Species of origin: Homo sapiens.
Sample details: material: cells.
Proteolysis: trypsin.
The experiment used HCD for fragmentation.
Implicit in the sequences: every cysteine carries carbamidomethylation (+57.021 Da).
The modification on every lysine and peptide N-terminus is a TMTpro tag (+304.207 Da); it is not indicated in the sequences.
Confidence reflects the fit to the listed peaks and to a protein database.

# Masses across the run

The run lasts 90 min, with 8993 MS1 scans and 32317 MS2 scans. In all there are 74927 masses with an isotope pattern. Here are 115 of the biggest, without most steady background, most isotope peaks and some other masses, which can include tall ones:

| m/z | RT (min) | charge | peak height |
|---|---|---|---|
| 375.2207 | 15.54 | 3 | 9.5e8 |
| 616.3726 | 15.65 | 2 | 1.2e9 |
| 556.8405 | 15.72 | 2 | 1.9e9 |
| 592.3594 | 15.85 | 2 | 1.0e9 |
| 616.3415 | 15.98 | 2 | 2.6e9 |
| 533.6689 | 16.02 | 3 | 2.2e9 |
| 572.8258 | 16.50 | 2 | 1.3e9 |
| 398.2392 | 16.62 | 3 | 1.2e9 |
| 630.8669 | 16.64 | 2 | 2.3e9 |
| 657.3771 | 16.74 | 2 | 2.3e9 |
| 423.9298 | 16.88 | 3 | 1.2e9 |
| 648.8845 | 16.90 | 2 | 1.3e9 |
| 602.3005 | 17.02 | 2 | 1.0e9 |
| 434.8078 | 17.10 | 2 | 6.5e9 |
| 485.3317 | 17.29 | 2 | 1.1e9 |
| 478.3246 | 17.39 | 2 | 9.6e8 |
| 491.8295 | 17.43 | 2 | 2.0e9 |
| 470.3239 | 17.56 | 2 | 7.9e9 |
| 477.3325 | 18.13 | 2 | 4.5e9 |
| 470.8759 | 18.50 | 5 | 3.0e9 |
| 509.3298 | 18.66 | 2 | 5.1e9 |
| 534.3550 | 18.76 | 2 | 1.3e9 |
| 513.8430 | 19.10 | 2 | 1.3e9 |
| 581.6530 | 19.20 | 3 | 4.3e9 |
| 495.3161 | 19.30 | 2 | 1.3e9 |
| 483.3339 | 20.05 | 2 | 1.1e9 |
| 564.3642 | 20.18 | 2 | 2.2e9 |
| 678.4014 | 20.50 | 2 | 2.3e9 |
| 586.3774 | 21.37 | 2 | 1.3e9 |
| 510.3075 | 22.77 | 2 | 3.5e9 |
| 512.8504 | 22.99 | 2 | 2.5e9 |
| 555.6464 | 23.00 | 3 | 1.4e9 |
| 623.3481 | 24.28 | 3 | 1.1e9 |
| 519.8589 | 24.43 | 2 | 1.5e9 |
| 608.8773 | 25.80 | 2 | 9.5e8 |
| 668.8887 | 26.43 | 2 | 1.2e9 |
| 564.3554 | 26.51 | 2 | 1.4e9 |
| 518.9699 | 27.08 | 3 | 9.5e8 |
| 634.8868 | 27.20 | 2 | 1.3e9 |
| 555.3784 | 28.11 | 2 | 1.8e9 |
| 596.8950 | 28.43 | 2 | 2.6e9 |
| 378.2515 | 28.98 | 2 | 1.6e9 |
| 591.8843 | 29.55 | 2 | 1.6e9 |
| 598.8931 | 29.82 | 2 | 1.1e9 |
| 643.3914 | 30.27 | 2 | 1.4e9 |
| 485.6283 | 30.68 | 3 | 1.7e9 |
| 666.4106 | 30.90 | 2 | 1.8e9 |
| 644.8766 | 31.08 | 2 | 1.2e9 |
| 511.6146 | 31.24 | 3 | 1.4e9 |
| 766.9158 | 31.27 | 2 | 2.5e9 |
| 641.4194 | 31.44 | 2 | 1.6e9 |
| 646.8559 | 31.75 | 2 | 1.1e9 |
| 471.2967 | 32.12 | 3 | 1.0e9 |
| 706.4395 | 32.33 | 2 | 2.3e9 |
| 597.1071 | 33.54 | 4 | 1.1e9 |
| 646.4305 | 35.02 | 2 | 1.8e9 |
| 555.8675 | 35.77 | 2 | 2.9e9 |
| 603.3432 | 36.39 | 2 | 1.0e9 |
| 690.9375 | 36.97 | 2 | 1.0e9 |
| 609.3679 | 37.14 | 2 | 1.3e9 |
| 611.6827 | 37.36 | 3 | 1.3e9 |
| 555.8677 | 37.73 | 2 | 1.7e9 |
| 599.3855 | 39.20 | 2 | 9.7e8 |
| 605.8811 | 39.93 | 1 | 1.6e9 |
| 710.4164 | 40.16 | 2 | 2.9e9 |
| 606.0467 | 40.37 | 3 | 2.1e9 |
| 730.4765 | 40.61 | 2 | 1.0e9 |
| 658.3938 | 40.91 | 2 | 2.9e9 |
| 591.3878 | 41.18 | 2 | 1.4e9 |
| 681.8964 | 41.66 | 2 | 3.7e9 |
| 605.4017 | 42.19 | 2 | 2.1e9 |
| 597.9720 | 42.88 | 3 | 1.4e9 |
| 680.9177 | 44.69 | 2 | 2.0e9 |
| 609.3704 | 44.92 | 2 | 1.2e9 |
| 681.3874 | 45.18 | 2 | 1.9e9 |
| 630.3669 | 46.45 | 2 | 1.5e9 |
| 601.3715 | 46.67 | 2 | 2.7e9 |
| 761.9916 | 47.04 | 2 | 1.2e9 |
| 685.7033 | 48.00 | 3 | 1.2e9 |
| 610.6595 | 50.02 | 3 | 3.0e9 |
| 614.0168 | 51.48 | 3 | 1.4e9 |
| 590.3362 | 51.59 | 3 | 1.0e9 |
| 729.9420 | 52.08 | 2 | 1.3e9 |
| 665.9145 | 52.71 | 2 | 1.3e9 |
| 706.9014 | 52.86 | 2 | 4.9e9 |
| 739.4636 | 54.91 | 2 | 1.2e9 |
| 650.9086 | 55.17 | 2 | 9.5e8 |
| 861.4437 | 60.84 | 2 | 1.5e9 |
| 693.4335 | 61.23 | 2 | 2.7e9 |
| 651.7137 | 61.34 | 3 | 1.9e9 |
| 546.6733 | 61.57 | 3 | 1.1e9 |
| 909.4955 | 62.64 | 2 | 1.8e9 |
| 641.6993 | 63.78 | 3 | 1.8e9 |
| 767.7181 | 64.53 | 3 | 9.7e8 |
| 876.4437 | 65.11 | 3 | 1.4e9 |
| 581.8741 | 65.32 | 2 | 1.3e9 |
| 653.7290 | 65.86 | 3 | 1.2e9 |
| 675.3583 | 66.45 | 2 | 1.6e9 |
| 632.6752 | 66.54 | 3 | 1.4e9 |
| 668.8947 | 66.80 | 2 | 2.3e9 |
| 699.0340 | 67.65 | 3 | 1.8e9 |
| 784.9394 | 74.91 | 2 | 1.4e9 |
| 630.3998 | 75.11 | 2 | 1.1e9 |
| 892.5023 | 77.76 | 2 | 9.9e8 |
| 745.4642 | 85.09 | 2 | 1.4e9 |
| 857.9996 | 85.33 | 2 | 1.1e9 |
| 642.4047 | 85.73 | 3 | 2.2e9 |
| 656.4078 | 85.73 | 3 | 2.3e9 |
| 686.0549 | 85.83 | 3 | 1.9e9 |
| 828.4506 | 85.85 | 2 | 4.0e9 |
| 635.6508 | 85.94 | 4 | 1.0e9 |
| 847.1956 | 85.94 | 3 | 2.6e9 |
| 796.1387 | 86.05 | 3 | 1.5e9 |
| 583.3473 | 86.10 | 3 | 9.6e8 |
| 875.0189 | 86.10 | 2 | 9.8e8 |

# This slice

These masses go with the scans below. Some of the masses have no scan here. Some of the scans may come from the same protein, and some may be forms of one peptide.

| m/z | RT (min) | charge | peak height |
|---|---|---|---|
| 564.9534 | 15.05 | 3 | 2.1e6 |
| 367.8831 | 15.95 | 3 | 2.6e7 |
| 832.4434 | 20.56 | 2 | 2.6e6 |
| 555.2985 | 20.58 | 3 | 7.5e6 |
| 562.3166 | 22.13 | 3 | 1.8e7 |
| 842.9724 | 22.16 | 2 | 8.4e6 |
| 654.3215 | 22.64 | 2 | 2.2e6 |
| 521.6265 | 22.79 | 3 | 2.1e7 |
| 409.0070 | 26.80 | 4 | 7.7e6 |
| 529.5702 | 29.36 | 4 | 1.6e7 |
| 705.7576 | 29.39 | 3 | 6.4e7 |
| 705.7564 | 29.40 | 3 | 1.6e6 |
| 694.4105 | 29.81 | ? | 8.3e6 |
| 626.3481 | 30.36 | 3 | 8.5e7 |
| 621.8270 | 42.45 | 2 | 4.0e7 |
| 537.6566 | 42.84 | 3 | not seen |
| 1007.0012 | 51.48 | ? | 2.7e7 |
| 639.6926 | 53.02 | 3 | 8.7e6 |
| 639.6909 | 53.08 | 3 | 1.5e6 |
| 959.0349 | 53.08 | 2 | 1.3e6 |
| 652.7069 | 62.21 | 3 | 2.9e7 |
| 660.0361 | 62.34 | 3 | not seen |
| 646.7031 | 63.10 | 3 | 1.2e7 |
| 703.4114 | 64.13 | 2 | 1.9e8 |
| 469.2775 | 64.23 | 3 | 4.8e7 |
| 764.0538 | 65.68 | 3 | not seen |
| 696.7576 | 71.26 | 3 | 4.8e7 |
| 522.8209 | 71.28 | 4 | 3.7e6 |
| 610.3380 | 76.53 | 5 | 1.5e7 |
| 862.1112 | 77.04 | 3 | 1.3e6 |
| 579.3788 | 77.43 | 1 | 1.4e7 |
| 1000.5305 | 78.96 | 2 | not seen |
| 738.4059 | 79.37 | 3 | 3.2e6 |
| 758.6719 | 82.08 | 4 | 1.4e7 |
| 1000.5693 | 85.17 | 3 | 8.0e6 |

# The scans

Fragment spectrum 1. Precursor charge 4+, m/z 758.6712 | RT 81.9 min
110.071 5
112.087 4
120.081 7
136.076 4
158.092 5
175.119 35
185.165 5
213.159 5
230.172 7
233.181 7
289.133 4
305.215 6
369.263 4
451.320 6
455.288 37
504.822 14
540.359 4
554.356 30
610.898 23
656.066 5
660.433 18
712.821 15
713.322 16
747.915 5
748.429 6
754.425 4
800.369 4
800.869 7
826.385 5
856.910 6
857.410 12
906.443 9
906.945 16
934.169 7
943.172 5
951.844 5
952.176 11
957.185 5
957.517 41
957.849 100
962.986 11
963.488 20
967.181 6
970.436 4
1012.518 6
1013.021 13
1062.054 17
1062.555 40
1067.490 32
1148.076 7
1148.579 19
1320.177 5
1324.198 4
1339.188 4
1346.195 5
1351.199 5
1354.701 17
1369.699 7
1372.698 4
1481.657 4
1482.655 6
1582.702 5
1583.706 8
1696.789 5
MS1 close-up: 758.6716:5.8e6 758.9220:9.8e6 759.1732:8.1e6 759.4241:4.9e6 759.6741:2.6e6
Rank 1: KGDVVIVLTGW[Dioxidation]RPGSGFTNTMR
Match confidence: good, 85%
Annotation: 112.087 is immonium R-NH3 | 120.081 is immonium F | 158.092 is y1-NH3 | 175.119 is y1 | 289.133 is y2-NH3 | 305.215 is intact tag | 369.263 is b1^2 | 455.288 is b3^2 | 504.822 is b4^2 | 554.356 is b5^2 | 610.898 is b6^2 | 660.433 is b7^2 | 712.821 is y12-NH3^2 | 713.322 is y12-NH3^2 isotope | 800.369 is y14^2 | 800.869 is y14^2 isotope | 826.385 is y7 | 856.910 is y15^2 | 857.410 is y15^2 isotope | 906.443 is y16^2 | 906.945 is y16^2 isotope | 962.986 is y17^2 | 963.488 is y17^2 isotope | 970.436 is y9 | 1012.518 is y18^2 | 1013.021 is y18^2 isotope | 1062.054 is y19^2 | 1062.555 is y19^2 isotope | 1067.490 is y10 | 1148.076 is y21^2 | 1481.657 is y13-NH3 | 1482.655 is y13-NH3 isotope | 1582.702 is y14-NH3 | 1583.706 is y14-NH3 isotope

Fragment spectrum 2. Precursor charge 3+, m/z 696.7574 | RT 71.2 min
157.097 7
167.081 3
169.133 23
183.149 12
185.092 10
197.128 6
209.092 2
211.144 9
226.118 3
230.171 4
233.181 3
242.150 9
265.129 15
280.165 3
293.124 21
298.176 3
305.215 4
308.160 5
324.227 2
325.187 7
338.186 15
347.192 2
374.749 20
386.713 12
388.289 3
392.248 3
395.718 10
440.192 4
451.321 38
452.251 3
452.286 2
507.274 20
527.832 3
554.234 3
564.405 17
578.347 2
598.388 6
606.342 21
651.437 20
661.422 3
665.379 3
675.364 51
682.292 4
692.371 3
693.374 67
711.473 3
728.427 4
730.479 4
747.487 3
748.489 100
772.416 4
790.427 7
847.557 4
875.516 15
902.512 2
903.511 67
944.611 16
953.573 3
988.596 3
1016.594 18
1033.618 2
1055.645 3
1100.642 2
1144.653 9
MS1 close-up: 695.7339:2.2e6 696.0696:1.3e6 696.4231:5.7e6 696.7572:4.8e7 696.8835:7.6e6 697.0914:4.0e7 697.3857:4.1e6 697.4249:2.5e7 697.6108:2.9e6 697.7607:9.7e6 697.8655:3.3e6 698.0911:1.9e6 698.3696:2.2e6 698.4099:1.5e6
Rank 1: SDVSPIIQPVPSIK
Match confidence: firm, 99%
Annotation: 157.097 is int SP-CO | 167.081 is int SP-H2O | 169.133 is int PV-CO | 183.149 is int PI-CO | 185.092 is int SP | 197.128 is int PV | 211.144 is int PI | 226.118 is int QP | 242.150 is int IQ | 280.165 is int SPI-H2O | 298.176 is int SPI | 305.215 is intact tag | 324.227 is int PII | 325.187 is int QPV | 374.749 is y4^2 | 392.248 is b1 | 451.321 is y1 | 452.286 is int PIIQ | 507.274 is b2 | 527.832 is y7-H2O^2 | 564.405 is y2 | 578.347 is a3 | 606.342 is b3 | 651.437 is y3 | 665.379 is a4 | 675.364 is b4-H2O | 693.374 is b4 | 730.479 is y4-H2O | 748.489 is y4 | 772.416 is b5-H2O | 790.427 is b5 | 847.557 is y5 | 875.516 is a6 | 903.511 is b6 | 944.611 is y6 | 988.596 is a7 | 1016.594 is b7 | 1055.645 is y7-NH3 | 1144.653 is b8

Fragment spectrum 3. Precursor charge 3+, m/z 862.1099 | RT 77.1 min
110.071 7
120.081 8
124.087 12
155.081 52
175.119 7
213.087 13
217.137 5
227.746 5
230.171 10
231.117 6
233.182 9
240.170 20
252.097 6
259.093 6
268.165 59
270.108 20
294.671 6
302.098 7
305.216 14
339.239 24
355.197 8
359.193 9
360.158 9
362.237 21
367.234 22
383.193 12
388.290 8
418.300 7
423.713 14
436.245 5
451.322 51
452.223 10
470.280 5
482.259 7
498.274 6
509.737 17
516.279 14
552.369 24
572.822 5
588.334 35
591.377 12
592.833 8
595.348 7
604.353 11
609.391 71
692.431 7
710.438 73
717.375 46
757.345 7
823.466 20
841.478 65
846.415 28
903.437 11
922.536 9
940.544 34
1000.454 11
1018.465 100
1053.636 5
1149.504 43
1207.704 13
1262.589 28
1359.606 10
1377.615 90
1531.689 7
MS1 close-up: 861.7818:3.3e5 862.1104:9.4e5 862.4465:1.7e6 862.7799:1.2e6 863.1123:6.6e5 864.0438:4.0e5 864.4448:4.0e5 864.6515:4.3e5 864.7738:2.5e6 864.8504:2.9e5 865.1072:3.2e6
Rank 1: GPEEEGDMLDPGLVMTGTK
Match confidence: firm, 99%
Annotation: 155.081 is int PG | 213.087 is int DP | 231.117 is int VM | 259.093 is int EE | 268.165 is int PGL | 270.108 is int DPG | 302.098 is int EGD | 305.216 is intact tag | 360.158 is int DML | 362.237 is b1 | 367.234 is int PGLV | 383.193 is int LDPG | 451.322 is y1 | 498.274 is int PGLVM | 552.369 is y2 | 588.334 is b3 | 591.377 is y3-H2O | 595.348 is y9-H2O^2 | 604.353 is y9^2 | 609.391 is y3 | 692.431 is y4-H2O | 710.438 is y4 | 717.375 is b4 | 823.466 is y5-H2O | 841.478 is y5 | 846.415 is b5 | 903.437 is b6 | 922.536 is y6-H2O | 940.544 is y6 | 1000.454 is b7-H2O | 1018.465 is b7 | 1053.636 is y7 | 1149.504 is b8 | 1207.704 is y9 | 1262.589 is b9 | 1359.606 is b10-H2O | 1377.615 is b10 | 1531.689 is b12

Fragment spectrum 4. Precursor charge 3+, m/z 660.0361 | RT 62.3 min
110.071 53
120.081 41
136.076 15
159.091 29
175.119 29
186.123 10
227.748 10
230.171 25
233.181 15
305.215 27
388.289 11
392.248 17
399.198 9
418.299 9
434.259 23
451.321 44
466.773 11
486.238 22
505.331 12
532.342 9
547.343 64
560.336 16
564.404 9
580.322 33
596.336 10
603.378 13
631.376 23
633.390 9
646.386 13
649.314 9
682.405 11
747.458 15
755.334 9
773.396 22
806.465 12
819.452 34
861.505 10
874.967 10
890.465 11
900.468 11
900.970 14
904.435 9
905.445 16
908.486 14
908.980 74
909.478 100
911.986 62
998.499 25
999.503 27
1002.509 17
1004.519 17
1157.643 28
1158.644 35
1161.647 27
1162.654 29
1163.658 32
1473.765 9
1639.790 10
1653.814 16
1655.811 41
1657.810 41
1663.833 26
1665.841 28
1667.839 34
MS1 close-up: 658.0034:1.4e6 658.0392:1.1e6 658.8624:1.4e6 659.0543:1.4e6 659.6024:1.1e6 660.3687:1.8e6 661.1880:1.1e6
Rank 1: no reliable match

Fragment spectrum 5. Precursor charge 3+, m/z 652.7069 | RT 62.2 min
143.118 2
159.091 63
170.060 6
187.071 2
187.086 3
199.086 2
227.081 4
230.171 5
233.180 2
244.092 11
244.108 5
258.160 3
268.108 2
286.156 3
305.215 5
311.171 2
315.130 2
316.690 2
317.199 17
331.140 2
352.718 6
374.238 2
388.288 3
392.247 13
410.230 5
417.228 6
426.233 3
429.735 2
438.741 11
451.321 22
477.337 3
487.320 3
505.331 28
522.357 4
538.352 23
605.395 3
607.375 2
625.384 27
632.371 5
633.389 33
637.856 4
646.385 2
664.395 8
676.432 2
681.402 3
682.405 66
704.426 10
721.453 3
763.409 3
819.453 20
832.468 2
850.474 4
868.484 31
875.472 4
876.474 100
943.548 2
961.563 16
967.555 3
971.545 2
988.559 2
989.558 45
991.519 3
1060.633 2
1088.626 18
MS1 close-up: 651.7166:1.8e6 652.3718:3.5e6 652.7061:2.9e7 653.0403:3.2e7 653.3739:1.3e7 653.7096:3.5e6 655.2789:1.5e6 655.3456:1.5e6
Rank 1: SIQADGLVWGSSK
Match confidence: firm, 99%
Annotation: 159.091 is immonium W | 187.071 is int AD | 244.092 is int ADG | 244.108 is int WG | 258.160 is int VW-CO | 286.156 is int VW | 305.215 is intact tag | 315.130 is int QAD | 331.140 is int WGS | 392.247 is b1 | 426.233 is y5-NH3^2 | 451.321 is y1 | 477.337 is a2 | 487.320 is b2-H2O | 505.331 is b2 | 538.352 is y2 | 605.395 is a3 | 607.375 is y3-H2O | 625.384 is y3 | 633.389 is b3 | 664.395 is y4-H2O | 676.432 is a4 | 682.405 is y4 | 704.426 is b4 | 819.453 is b5 | 850.474 is y5-H2O | 868.484 is y5 | 876.474 is b6 | 961.563 is a7 | 967.555 is y6 | 971.545 is b7-H2O | 989.558 is b7 | 1060.633 is a8 | 1088.626 is b8

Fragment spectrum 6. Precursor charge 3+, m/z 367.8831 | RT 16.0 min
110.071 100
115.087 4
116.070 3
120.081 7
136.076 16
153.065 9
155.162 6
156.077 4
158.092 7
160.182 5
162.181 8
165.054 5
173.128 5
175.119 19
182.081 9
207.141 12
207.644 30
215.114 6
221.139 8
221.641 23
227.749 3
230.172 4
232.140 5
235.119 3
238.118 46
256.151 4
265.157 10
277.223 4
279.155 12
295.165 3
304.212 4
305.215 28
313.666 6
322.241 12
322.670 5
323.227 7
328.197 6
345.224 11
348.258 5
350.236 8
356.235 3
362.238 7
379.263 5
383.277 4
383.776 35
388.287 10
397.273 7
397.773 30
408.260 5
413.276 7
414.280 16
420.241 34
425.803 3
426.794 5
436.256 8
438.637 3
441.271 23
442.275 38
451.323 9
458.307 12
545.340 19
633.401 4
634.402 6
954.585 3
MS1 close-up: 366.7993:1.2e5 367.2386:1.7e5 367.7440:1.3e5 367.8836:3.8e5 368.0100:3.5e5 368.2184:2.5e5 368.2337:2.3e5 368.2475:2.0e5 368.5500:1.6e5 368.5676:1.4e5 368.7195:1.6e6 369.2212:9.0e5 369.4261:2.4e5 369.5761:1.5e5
Rank 1: DHSLLGR
Match confidence: tentative, 50%
Could also be: DHSLIGR [tentative, 50%]
The I/L forms fit the peaks equally well.
Annotation, taking the likeliest candidate: 110.071 is immonium H | 158.092 is y1-NH3 | 175.119 is y1 | 215.114 is y2-NH3 | 232.140 is y2 | 279.155 is b2^2 | 305.215 is intact tag | 313.666 is b3-H2O^2 | 322.670 is b3^2 | 328.197 is y3-NH3 | 345.224 is y3 | 420.241 is b1 | 458.307 is y4 | 545.340 is y5

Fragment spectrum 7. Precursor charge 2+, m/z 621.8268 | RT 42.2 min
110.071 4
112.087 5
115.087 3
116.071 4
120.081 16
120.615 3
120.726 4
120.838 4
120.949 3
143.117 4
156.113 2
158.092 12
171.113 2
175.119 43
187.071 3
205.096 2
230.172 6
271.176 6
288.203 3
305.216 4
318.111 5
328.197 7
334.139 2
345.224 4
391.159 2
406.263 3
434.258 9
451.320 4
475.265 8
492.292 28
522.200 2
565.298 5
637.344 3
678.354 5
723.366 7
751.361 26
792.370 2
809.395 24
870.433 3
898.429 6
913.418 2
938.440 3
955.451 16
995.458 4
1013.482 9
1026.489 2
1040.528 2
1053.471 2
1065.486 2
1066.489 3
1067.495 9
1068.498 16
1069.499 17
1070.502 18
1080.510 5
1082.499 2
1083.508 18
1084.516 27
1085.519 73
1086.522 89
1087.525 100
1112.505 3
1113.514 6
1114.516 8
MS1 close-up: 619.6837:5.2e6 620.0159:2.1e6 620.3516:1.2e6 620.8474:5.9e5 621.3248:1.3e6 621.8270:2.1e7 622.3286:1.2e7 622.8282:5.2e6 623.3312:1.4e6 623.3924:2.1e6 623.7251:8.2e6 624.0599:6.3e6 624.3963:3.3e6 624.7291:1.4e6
Rank 1: EMGEFGLR
Match confidence: firm, 99%
Annotation: 112.087 is immonium R-NH3 | 120.081 is immonium F | 158.092 is y1-NH3 | 175.119 is y1 | 271.176 is y2-NH3 | 288.203 is y2 | 305.216 is intact tag | 318.111 is int MGE | 328.197 is y3-NH3 | 334.139 is int GEF | 345.224 is y3 | 391.159 is int GEFG | 406.263 is a1 | 434.258 is b1 | 475.265 is y4-NH3 | 492.292 is y4 | 565.298 is b2 | 678.354 is y6 | 723.366 is a4 | 751.361 is b4 | 792.370 is y7-NH3 | 809.395 is y7 | 870.433 is a5 | 898.429 is b5 | 955.451 is b6

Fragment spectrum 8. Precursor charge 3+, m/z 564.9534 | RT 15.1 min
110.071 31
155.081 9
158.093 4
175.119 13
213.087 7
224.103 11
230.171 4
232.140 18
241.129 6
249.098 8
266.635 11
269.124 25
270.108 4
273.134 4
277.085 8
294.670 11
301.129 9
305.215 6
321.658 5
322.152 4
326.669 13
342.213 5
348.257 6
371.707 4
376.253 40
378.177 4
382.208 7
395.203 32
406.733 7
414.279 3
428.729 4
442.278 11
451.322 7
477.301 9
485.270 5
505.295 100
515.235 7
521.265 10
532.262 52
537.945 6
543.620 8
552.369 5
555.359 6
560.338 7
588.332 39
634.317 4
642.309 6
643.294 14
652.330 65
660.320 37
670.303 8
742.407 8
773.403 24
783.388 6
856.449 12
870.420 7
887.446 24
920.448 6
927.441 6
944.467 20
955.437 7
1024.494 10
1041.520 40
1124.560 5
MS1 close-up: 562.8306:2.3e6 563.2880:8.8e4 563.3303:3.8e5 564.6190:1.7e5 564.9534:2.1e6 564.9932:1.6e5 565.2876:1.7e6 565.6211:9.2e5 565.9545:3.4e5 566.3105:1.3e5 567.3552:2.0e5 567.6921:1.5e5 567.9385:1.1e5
Rank 1: AEM[Oxidation]PGNLQHYGR
Match confidence: firm, 99%
Annotation: 110.071 is immonium H | 155.081 is int PG | 158.093 is y1-NH3 | 175.119 is y1 | 232.140 is y2 | 266.635 is y4^2 | 269.124 is int PGN | 273.134 is int HY-CO | 277.085 is int EM[Oxidation] | 301.129 is int HY | 305.215 is intact tag | 322.152 is y5-NH3^2 | 348.257 is a1 | 376.253 is b1 | 378.177 is y3-NH3 | 382.208 is int PGNL | 395.203 is y3 | 477.301 is a2 | 505.295 is b2 | 515.235 is y4-NH3 | 521.265 is y9^2 | 532.262 is y4 | 543.620 is prec-CH4SO^3 | 588.332 is b3-CH4SO | 634.317 is b3-H2O | 643.294 is y5-NH3 | 652.330 is b3 | 660.320 is y5 | 742.407 is b5-CH4SO | 773.403 is y6 | 856.449 is b6-CH4SO | 870.420 is y7-NH3 | 887.446 is y7 | 920.448 is b6 | 927.441 is y8-NH3 | 944.467 is y8 | 1024.494 is y9-NH3 | 1041.520 is y9 | 1124.560 is y10-CH4SO

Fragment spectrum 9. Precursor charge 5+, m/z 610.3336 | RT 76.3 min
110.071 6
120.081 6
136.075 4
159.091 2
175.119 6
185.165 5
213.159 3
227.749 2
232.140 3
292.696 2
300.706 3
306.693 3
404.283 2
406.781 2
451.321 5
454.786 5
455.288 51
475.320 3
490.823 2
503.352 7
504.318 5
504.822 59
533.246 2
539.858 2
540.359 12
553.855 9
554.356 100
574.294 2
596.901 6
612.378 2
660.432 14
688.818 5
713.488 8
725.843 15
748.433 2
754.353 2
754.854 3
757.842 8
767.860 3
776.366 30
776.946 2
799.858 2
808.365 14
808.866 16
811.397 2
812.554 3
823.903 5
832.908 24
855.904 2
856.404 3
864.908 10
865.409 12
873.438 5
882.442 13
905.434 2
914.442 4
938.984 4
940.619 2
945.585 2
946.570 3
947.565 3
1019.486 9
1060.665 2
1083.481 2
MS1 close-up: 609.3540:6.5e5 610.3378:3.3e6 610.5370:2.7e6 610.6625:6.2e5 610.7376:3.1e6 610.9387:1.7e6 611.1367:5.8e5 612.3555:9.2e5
Rank 1: KGDVVIVLTGW[Dioxidation]RPGSGFTNTM[Oxidation]R
Match confidence: speculative, 30%
Could also be: KGDVVIVLTGW[Dioxidation]RP[Oxidation]GSGFTNTMR [speculative, 10%]
Same sequence; the site is what is uncertain.
Annotation, taking the likeliest candidate: 120.081 is immonium F | 159.091 is immonium W | 175.119 is y1 | 185.165 is int VI-CO | 213.159 is int VI | 455.288 is b3^2 | 504.822 is b4^2 | 533.246 is y10-H2O^2 | 554.356 is b5^2 | 574.294 is y5-CH4SO | 660.432 is b7^2 | 725.843 is y13-CH4SO^2 | 757.842 is y13^2 | 776.366 is y14-CH4SO^2 | 799.858 is y14-NH3^2 | 808.365 is y14^2 | 808.866 is y14^2 isotope | 832.908 is y15-CH4SO^2 | 855.904 is y15-H2O^2 | 856.404 is y15-NH3^2 | 864.908 is y15^2 | 865.409 is y8-CH4SO | 882.442 is y16-CH4SO^2 | 905.434 is y16-H2O^2 | 914.442 is y16^2 | 1019.486 is y10-CH4SO | 1083.481 is y10

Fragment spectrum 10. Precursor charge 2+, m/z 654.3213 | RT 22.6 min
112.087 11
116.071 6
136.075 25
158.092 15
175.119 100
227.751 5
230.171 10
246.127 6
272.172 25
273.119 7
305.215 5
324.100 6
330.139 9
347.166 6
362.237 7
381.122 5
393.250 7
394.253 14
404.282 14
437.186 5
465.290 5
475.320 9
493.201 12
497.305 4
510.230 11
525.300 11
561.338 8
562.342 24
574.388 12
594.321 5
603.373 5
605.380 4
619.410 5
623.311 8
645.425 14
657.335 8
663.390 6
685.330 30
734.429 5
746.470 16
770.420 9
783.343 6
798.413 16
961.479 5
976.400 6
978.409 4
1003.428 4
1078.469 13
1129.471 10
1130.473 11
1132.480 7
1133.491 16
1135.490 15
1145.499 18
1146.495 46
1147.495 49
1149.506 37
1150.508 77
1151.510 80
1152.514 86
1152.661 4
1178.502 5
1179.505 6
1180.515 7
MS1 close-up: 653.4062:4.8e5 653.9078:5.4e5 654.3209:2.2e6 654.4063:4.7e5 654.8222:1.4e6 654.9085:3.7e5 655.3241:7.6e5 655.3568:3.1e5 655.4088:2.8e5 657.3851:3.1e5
Rank 1: GYCIYGDR
Match confidence: firm, 99%
Annotation: 112.087 is immonium R-NH3 | 136.075 is immonium Y | 158.092 is y1-NH3 | 175.119 is y1 | 273.119 is y2-NH3 | 305.215 is intact tag | 330.139 is y3-NH3 | 347.166 is y3 | 362.237 is b1 | 437.186 is int YCI | 493.201 is y4-NH3 | 497.305 is a2 | 510.230 is y4 | 525.300 is b2 | 623.311 is y5 | 657.335 is a3 | 685.330 is b3 | 770.420 is a4 | 783.343 is y6 | 798.413 is b4 | 961.479 is b5

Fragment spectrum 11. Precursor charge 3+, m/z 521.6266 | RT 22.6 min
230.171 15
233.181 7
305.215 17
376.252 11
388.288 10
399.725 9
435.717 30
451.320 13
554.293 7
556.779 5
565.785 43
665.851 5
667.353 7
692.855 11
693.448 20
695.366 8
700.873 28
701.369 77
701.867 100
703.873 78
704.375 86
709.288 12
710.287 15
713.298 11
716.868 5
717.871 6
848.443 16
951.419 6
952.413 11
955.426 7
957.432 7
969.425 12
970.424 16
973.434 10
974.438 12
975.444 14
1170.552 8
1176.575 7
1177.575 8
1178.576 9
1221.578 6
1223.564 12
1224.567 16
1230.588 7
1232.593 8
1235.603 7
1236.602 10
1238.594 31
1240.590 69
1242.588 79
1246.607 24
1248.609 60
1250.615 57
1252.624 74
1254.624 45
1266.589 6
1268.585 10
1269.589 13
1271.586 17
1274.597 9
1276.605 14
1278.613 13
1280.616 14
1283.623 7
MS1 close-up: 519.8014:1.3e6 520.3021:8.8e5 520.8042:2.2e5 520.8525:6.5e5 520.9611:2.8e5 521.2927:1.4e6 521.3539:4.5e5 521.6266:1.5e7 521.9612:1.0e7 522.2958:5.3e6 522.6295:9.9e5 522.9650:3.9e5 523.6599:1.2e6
Rank 1: none found

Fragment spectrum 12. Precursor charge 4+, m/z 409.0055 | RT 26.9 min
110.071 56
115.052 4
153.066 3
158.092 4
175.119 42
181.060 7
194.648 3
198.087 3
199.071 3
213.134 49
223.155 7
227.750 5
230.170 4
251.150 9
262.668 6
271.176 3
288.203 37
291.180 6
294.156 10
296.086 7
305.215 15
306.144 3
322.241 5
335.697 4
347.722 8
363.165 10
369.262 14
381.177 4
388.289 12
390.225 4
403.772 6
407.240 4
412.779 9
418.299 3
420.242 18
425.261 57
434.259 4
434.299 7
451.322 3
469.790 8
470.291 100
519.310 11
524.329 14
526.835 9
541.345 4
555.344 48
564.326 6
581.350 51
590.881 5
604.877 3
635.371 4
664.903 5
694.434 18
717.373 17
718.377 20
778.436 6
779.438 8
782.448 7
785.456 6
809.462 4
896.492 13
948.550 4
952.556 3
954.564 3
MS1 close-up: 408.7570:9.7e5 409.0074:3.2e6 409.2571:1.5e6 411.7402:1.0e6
Rank 1: KSDLGVHLR
Match confidence: firm, 99%
Annotation: 110.071 is immonium H | 158.092 is y1-NH3 | 175.119 is y1 | 213.134 is y3^2 | 223.155 is int HL-CO | 251.150 is int HL | 262.668 is y4^2 | 271.176 is y2-NH3 | 288.203 is y2 | 291.180 is y5^2 | 294.156 is int GVH | 305.215 is intact tag | 347.722 is y6^2 | 369.262 is b1^2 | 403.772 is b2-H2O^2 | 407.240 is int LGVH | 412.779 is b2^2 | 425.261 is y3 | 470.291 is b3^2 | 524.329 is y4 | 526.835 is b4^2 | 555.344 is b5^2 | 564.326 is y5-NH3 | 581.350 is y5 | 604.877 is b6^2 | 694.434 is y6 | 809.462 is y7 | 896.492 is y8

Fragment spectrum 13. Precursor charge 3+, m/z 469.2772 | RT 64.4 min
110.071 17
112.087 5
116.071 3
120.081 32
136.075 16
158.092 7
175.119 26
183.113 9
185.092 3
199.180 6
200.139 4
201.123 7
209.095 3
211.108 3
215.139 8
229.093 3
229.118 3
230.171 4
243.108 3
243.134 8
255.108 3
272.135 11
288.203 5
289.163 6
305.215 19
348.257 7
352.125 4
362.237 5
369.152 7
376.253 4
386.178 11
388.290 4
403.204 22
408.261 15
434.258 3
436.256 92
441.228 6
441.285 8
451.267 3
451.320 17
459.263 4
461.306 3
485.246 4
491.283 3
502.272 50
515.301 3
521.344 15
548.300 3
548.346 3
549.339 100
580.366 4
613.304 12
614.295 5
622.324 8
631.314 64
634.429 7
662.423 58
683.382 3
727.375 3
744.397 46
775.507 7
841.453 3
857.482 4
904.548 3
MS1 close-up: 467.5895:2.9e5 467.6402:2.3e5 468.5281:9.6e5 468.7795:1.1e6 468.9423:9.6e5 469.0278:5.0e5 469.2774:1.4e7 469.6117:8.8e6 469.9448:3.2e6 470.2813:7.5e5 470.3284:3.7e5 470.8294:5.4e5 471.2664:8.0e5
Rank 1: MILLEVNNR
Match confidence: firm, 99%
Annotation: 112.087 is immonium R-NH3 | 158.092 is y1-NH3 | 175.119 is y1 | 201.123 is int EV-CO | 211.108 is int EV-H2O | 215.139 is int LE-CO | 229.093 is int NN | 229.118 is int EV | 243.134 is int LE | 272.135 is y2-NH3 | 289.163 is y2 | 305.215 is intact tag | 386.178 is y3-NH3 | 403.204 is y3 | 408.261 is a1 | 436.256 is b1 | 485.246 is y4-NH3 | 502.272 is y4 | 521.344 is a2 | 549.339 is b2 | 613.304 is y5-H2O | 614.295 is y5-NH3 | 631.314 is y5 | 634.429 is a3 | 662.423 is b3 | 727.375 is y6-NH3 | 744.397 is y6 | 775.507 is b4 | 857.482 is y7 | 904.548 is b5

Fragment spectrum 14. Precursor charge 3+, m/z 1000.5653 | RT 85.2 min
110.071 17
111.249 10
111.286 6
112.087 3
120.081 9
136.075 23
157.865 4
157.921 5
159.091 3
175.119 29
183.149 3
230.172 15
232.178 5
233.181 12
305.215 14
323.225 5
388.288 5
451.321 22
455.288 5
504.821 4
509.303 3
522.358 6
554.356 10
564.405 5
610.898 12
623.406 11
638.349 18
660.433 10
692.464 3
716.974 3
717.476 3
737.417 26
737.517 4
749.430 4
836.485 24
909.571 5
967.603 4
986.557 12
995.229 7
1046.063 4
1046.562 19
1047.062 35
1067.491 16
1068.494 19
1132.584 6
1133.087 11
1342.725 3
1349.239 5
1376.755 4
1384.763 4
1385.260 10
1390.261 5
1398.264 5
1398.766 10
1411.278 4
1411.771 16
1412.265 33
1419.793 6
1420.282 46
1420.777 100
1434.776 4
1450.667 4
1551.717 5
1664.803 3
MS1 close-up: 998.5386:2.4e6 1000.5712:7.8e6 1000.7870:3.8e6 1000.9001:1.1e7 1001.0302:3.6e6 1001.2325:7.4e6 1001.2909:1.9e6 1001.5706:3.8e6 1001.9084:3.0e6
Against scan 1, this peptide measures about 31.98 Da lighter. Recurring here: that scan's b3^2, b4^2, b5^2, b6^2, b7^2, y1 and y10. Moved by the same mass, divided by the ion's charge: scan 1's y19^2 to 1046.063.
Rank 1: KGDVVIVLTGWRPGSGFTNTMR
Match confidence: good, 90%
Annotation: 112.087 is immonium R-NH3 | 120.081 is immonium F | 159.091 is immonium W | 175.119 is y1 | 305.215 is intact tag | 455.288 is b3^2 | 504.821 is b4^2 | 554.356 is b5^2 | 610.898 is b6^2 | 660.433 is b7^2 | 716.974 is b8^2 | 717.476 is b8^2 isotope | 737.517 is b1 | 909.571 is b3 | 1046.063 is y19^2 | 1067.491 is y10 | 1068.494 is y10 isotope

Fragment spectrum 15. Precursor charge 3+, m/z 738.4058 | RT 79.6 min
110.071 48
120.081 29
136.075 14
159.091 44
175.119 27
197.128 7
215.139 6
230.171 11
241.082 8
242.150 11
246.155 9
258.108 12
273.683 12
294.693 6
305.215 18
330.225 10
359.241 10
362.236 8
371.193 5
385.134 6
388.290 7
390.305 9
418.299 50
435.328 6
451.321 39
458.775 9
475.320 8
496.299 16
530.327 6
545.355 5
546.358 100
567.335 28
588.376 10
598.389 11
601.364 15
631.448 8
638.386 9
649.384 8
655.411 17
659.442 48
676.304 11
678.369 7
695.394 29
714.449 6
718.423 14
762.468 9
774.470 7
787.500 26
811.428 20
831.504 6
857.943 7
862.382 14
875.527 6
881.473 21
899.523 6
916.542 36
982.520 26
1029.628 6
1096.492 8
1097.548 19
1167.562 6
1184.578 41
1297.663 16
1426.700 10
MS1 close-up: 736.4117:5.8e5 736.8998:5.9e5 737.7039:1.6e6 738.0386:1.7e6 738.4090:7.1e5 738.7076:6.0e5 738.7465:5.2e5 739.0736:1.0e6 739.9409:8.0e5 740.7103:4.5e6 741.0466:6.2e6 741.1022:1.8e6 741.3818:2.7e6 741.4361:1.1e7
Rank 1: LQLQELSDTWQAHLAR
Match confidence: firm, 99%
Annotation: 110.071 is immonium H | 159.091 is immonium W | 175.119 is y1 | 242.150 is int QL | 246.155 is y2 | 258.108 is int QE | 305.215 is intact tag | 359.241 is y3 | 371.193 is int LQE | 390.305 is a1 | 418.299 is b1 | 496.299 is y4 | 546.358 is b2 | 567.335 is y5 | 631.448 is a3 | 659.442 is b3 | 678.369 is y6-NH3 | 695.394 is y6 | 787.500 is b4 | 881.473 is y7 | 899.523 is b5-NH3 | 916.542 is b5 | 982.520 is y8 | 1029.628 is b6 | 1097.548 is y9 | 1167.562 is y10-NH3 | 1184.578 is y10 | 1297.663 is y11 | 1426.700 is y12

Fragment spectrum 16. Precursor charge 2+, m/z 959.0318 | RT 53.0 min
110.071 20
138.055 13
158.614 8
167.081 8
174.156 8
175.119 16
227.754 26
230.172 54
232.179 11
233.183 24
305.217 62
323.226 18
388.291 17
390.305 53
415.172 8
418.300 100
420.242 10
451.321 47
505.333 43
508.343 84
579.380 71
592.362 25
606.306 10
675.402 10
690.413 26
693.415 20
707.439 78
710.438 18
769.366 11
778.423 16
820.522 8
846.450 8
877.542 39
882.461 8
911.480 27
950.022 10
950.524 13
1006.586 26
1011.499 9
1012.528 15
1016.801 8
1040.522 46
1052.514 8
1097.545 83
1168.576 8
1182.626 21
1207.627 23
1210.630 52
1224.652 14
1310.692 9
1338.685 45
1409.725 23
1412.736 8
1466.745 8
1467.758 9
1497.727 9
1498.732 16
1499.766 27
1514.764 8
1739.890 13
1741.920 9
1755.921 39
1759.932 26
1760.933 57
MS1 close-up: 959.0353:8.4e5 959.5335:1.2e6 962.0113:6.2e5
Rank 1: LSSTW[Dioxidation]EGIQAGK
Match confidence: good, 90%
Annotation: 305.217 is intact tag | 390.305 is a1 | 418.300 is b1 | 451.321 is y1 | 505.333 is b2 | 508.343 is y2 | 579.380 is y3 | 592.362 is b3 | 675.402 is b4-H2O | 690.413 is y4-NH3 | 693.415 is b4 | 707.439 is y4 | 820.522 is y5 | 877.542 is y6 | 911.480 is b5 | 950.022 is prec-H2O^2 | 950.524 is prec-NH3^2 | 1006.586 is y7 | 1012.528 is a6 | 1040.522 is b6 | 1097.545 is b7 | 1182.626 is a8 | 1207.627 is y8-NH3 | 1210.630 is b8 | 1224.652 is y8 | 1310.692 is a9 | 1338.685 is b9 | 1409.725 is b10 | 1412.736 is y10 | 1466.745 is b11 | 1467.758 is b11 isotope | 1499.766 is y11

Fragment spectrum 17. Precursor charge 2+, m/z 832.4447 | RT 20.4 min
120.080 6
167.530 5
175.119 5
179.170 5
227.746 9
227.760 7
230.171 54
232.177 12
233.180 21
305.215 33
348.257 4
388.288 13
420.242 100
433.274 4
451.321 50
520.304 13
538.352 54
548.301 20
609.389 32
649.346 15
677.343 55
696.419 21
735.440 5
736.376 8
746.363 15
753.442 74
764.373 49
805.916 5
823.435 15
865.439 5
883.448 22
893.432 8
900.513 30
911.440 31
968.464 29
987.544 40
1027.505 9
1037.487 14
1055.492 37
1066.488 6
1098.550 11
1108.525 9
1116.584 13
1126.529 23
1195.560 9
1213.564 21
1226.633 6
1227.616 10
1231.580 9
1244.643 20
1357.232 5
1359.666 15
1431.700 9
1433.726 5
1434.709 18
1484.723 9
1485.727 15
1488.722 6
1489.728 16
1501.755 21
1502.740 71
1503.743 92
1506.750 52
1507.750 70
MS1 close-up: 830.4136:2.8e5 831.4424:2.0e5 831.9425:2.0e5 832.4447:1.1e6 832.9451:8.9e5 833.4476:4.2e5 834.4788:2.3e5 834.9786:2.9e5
Rank 1: DQESFGSASK
Match confidence: firm, 99%
Annotation: 120.080 is immonium F | 305.215 is intact tag | 420.242 is b1 | 451.321 is y1 | 520.304 is a2 | 538.352 is y2 | 548.301 is b2 | 609.389 is y3 | 649.346 is a3 | 677.343 is b3 | 696.419 is y4 | 736.376 is a4 | 746.363 is b4-H2O | 753.442 is y5 | 764.373 is b4 | 823.435 is prec-H2O^2 | 883.448 is a5 | 893.432 is b5-H2O | 900.513 is y6 | 911.440 is b5 | 968.464 is b6 | 987.544 is y7 | 1027.505 is a7 | 1037.487 is b7-H2O | 1055.492 is b7 | 1108.525 is b8-H2O | 1116.584 is y8 | 1126.529 is b8 | 1195.560 is b9-H2O | 1213.564 is b9 | 1226.633 is y9-H2O | 1227.616 is y9-NH3 | 1244.643 is y9

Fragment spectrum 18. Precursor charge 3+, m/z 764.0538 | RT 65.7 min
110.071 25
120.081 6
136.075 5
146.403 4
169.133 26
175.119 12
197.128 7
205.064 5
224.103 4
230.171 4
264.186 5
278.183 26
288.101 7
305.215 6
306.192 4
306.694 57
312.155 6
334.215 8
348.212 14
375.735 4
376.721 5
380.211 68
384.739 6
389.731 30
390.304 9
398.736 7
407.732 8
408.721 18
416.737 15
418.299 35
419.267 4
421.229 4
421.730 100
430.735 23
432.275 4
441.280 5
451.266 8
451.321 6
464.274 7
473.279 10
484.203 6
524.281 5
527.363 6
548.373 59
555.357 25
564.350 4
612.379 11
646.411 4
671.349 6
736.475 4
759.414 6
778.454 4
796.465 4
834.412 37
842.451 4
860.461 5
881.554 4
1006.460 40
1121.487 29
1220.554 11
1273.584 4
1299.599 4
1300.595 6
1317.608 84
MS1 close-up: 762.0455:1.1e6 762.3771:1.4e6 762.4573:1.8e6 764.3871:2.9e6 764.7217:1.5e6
Rank 1: IHGM[Oxidation]TIPVDGDYFTFTR
Match confidence: firm, 99%
Annotation: 110.071 is immonium H | 120.081 is immonium F | 136.075 is immonium Y | 169.133 is int PV-CO | 175.119 is y1 | 197.128 is int PV | 205.064 is int GM[Oxidation] | 278.183 is b2^2 | 305.215 is intact tag | 306.694 is b3^2 | 312.155 is int PVD | 380.211 is b4^2 | 390.304 is a1 | 418.299 is b1 | 421.730 is b5-H2O^2 | 430.735 is b5^2 | 484.203 is int PVDGD | 524.281 is y4 | 527.363 is a2 | 555.357 is b2 | 612.379 is b3 | 671.349 is y5 | 759.414 is b4 | 796.465 is b5-CH4SO | 834.412 is y6 | 842.451 is b5-H2O | 860.461 is b5 | 1006.460 is y8 | 1121.487 is y9 | 1220.554 is y10 | 1299.599 is y11-H2O | 1300.595 is y11-NH3 | 1317.608 is y11

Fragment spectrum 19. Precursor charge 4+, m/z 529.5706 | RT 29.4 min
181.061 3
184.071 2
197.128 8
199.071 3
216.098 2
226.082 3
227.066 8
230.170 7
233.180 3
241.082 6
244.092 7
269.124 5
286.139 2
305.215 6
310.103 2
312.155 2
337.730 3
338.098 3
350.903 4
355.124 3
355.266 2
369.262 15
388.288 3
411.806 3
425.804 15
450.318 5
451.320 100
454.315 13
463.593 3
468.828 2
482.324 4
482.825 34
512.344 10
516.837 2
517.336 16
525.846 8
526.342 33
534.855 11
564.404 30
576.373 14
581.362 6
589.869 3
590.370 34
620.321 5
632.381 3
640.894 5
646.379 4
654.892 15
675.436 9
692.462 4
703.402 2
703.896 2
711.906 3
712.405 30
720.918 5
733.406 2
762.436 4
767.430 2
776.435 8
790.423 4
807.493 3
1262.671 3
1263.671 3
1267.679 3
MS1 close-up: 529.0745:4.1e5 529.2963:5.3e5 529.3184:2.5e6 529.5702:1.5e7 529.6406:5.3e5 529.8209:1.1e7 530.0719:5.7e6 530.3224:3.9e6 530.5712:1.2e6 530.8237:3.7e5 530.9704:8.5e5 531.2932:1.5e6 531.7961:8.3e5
Rank 1: KLGGSQEDQIK
Match confidence: firm, 99%
Annotation: 216.098 is int SQ | 244.092 is int DQ | 305.215 is intact tag | 369.262 is b1^2 | 425.804 is b2^2 | 451.320 is y1 | 454.315 is b3^2 | 482.825 is b4^2 | 517.336 is b5-H2O^2 | 526.342 is b5^2 | 564.404 is y2 | 581.362 is b6-H2O^2 | 590.370 is b6^2 | 646.379 is b7-NH3^2 | 654.892 is b7^2 | 675.436 is y3-NH3 | 692.462 is y3 | 703.402 is b8-H2O^2 | 703.896 is b8-NH3^2 | 712.405 is b8^2 | 767.430 is b9-H2O^2 | 776.435 is b9^2 | 807.493 is y4

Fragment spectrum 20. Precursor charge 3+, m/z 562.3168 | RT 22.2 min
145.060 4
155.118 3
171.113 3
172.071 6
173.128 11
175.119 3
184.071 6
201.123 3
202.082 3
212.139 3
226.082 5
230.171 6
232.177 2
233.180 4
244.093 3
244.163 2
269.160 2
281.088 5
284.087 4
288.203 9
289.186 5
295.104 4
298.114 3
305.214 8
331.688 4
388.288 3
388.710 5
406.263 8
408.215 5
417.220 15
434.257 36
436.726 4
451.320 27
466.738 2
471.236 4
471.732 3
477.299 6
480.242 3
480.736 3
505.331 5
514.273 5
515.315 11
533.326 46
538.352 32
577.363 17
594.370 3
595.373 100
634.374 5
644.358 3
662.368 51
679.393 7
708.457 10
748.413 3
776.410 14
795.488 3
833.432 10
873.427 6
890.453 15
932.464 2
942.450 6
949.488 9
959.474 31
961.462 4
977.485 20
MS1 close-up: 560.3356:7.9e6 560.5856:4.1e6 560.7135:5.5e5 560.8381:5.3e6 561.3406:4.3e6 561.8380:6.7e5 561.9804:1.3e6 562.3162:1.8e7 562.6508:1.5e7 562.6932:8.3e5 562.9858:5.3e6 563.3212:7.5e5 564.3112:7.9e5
Rank 1: EVENGGSLGSK
Match confidence: firm, 99%
Annotation: 145.060 is int GS | 171.113 is int LG | 172.071 is int NG | 173.128 is int SL-CO | 184.071 is int GGS-H2O | 201.123 is int SL | 202.082 is int GGS | 226.082 is int EN-H2O | 244.093 is int EN | 289.186 is y3-H2O^2 | 305.214 is intact tag | 406.263 is a1 | 434.257 is b1 | 451.320 is y1 | 505.331 is a2 | 515.315 is b2-H2O | 533.326 is b2 | 538.352 is y2 | 577.363 is y3-H2O | 595.373 is y3 | 634.374 is a3 | 644.358 is b3-H2O | 662.368 is b3 | 708.457 is y4 | 748.413 is a4 | 776.410 is b4 | 795.488 is y5 | 833.432 is b5 | 873.427 is b6-NH3 | 890.453 is b6 | 949.488 is a7 | 959.474 is b7-H2O | 977.485 is b7

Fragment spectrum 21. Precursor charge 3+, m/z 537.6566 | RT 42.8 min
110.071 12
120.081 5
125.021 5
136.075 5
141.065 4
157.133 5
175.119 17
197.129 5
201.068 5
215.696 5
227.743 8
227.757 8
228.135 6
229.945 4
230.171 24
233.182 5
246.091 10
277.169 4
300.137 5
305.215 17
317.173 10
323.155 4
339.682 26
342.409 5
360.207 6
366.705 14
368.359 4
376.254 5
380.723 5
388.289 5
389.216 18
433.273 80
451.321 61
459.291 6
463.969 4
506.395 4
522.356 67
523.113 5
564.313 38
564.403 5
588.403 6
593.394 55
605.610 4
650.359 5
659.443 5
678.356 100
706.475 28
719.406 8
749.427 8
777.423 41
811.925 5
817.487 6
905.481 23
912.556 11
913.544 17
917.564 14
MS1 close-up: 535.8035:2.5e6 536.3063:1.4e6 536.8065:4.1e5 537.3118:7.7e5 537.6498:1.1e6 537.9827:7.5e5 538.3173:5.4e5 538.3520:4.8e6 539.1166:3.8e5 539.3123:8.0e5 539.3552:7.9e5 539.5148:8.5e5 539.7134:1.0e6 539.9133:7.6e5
Rank 1: QMNVQLAAK
Match confidence: firm, 99%
Annotation: 228.135 is int VQ | 246.091 is int MN | 305.215 is intact tag | 433.273 is b1 | 451.321 is y1 | 522.356 is y2 | 564.313 is b2 | 593.394 is y3 | 650.359 is a3 | 678.356 is b3 | 706.475 is y4 | 749.427 is a4 | 777.423 is b4 | 905.481 is b5

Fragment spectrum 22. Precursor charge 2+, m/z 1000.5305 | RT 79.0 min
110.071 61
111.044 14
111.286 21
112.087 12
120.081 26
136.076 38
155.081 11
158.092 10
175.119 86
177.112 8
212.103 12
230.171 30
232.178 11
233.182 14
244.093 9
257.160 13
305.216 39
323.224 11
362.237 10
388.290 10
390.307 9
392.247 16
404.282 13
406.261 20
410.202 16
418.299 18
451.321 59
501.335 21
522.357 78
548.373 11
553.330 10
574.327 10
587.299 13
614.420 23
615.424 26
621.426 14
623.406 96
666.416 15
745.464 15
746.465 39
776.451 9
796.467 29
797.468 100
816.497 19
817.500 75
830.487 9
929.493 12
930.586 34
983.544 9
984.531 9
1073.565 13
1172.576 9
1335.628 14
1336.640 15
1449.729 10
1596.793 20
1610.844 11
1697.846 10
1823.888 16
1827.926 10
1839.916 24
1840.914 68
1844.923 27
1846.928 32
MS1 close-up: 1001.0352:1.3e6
Rank 1: TFLYNELYVYNTR
Match confidence: good, 90%
Annotation: 112.087 is immonium R-NH3 | 120.081 is immonium F | 136.076 is immonium Y | 158.092 is y1-NH3 | 175.119 is y1 | 305.216 is intact tag | 406.261 is b1 | 553.330 is b2 | 666.416 is b3 | 1610.844 is b10

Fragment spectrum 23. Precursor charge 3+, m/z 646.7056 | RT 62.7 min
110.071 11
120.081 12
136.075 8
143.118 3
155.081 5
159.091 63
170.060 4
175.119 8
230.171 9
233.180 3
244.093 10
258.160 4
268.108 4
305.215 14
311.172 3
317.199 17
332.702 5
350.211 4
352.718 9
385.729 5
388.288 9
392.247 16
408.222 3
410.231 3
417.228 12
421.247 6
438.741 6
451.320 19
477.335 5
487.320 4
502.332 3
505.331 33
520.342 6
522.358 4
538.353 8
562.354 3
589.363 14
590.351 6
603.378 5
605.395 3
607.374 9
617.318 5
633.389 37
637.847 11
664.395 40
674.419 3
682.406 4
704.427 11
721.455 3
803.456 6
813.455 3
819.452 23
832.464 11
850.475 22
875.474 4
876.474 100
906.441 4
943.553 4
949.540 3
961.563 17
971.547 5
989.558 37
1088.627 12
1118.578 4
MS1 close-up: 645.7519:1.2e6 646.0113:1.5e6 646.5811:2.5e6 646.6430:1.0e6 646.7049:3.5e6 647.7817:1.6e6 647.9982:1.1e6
Against scan 5, the neutral mass is about 18.00 Da lighter. The peaks in common include scan 5's b2, b3, b4, b5, b6, b7, b8 and y1. Moved by the same mass: that scan's y2 to 520.342, y3 to 607.374, y4 to 664.395, y5 to 850.475, y6 to 949.540.
Rank 1: SIQADGLVWGSS[Dehydrated]K
Match confidence: tentative, 50%
Could also be: SIQADGLVWGS[Dehydrated]SK [tentative, 40%]
Same sequence; the site is what is uncertain.
Annotation, taking the likeliest candidate: 159.091 is immonium W | 244.093 is int ADG | 305.215 is intact tag | 332.702 is y4^2 | 392.247 is b1 | 417.228 is y5-NH3^2 | 451.320 is y1 | 477.335 is a2 | 487.320 is b2-H2O | 502.332 is y2-H2O | 505.331 is b2 | 520.342 is y2 | 589.363 is y3-H2O | 590.351 is y3-NH3 | 605.395 is a3 | 607.374 is y3 | 633.389 is b3 | 664.395 is y4 | 704.427 is b4 | 819.452 is b5 | 832.464 is y5-H2O | 850.475 is y5 | 876.474 is b6 | 949.540 is y6 | 961.563 is a7 | 971.547 is b7-H2O | 989.558 is b7 | 1088.627 is b8

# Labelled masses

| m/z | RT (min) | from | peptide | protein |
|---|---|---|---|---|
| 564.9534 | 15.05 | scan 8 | AEM[Oxidation]PGNLQHYGR | CCZ1 |
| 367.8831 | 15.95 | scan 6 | DHSLLGR (I or L uncertain) | LRP1 (or a close relative) |
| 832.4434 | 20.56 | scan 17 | DQESFGSASK | ITSN2 |
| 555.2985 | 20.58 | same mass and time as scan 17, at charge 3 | DQESFGSASK | ITSN2 |
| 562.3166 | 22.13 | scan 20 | EVENGGSLGSK | PKM |
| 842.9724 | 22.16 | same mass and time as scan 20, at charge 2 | EVENGGSLGSK | PKM |
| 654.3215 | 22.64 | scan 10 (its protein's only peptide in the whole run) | GYCIYGDR | MKRN1 (rests on one peptide) |
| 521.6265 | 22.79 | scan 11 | not assigned | - |
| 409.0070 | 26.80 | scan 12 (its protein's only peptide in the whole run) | KSDLGVHLR | CTCF (rests on one peptide) |
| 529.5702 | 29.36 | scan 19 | KLGGSQEDQIK | TALDO1 |
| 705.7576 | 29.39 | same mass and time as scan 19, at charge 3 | KLGGSQEDQIK | TALDO1 |
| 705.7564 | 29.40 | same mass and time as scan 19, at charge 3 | KLGGSQEDQIK | TALDO1 |
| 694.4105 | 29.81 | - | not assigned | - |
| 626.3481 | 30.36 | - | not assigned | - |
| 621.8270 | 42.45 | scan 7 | EMGEFGLR | ALDH1A2 |
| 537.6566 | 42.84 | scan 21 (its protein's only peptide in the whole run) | QMNVQLAAK | HVCN1 (rests on one peptide) |
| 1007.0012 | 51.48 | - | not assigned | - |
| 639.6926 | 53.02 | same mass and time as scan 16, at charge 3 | LSSTW[Dioxidation]EGIQAGK | TALDO1 |
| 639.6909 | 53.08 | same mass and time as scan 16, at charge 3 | LSSTW[Dioxidation]EGIQAGK | TALDO1 |
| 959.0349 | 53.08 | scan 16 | LSSTW[Dioxidation]EGIQAGK | TALDO1 |
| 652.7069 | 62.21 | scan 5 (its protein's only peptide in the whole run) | SIQADGLVWGSSK | EEF1B2 (rests on one peptide) |
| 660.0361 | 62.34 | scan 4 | not assigned | - |
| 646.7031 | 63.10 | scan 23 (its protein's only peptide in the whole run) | SIQADGLVWGSS[Dehydrated]K (site uncertain) | EEF1B2 (rests on one peptide) |
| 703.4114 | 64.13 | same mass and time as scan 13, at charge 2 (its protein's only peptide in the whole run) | MILLEVNNR | ARPC2 (rests on one peptide) |
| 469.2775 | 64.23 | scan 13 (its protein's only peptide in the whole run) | MILLEVNNR | ARPC2 (rests on one peptide) |
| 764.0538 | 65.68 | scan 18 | IHGM[Oxidation]TIPVDGDYFTFTR | ALDH1A2 |
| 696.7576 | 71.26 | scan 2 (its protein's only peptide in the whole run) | SDVSPIIQPVPSIK | USP8 (rests on one peptide) |
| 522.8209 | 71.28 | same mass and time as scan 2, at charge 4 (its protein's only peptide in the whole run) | SDVSPIIQPVPSIK | USP8 (rests on one peptide) |
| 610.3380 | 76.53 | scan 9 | KGDVVIVLTGW[Dioxidation]RPGSGFTNTM[Oxidation]R (only a guess) | PKM, if the peptide is right |
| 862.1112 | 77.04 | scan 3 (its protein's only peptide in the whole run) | GPEEEGDMLDPGLVMTGTK | ADAM19 (rests on one peptide) |
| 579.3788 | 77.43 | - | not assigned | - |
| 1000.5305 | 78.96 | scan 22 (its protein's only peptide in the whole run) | TFLYNELYVYNTR | KLHDC4 (rests on one peptide) |
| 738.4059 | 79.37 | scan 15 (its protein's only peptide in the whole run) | LQLQELSDTWQAHLAR | EVI5L (rests on one peptide) |
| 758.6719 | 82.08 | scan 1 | KGDVVIVLTGW[Dioxidation]RPGSGFTNTMR | PKM |
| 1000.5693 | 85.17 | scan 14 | KGDVVIVLTGWRPGSGFTNTMR | PKM |

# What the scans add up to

- Scans 1, 14 and 20: 2 peptides of Pyruvate kinase PKM (PKM, P14618). These scans cover residues 196-206 and 505-526 of its 531 residues. Scan 9 may belong here too.
- Scans 7 and 18: 2 peptides of Retinal dehydrogenase 2 (ALDH1A2, O94788). These scans cover residues 157-173 and 494-501 of its 518 residues.
- Scans 16 and 19: 2 peptides of Transaldolase (TALDO1, P37837). These scans cover residues 71-81 and 143-154 of its 337 residues.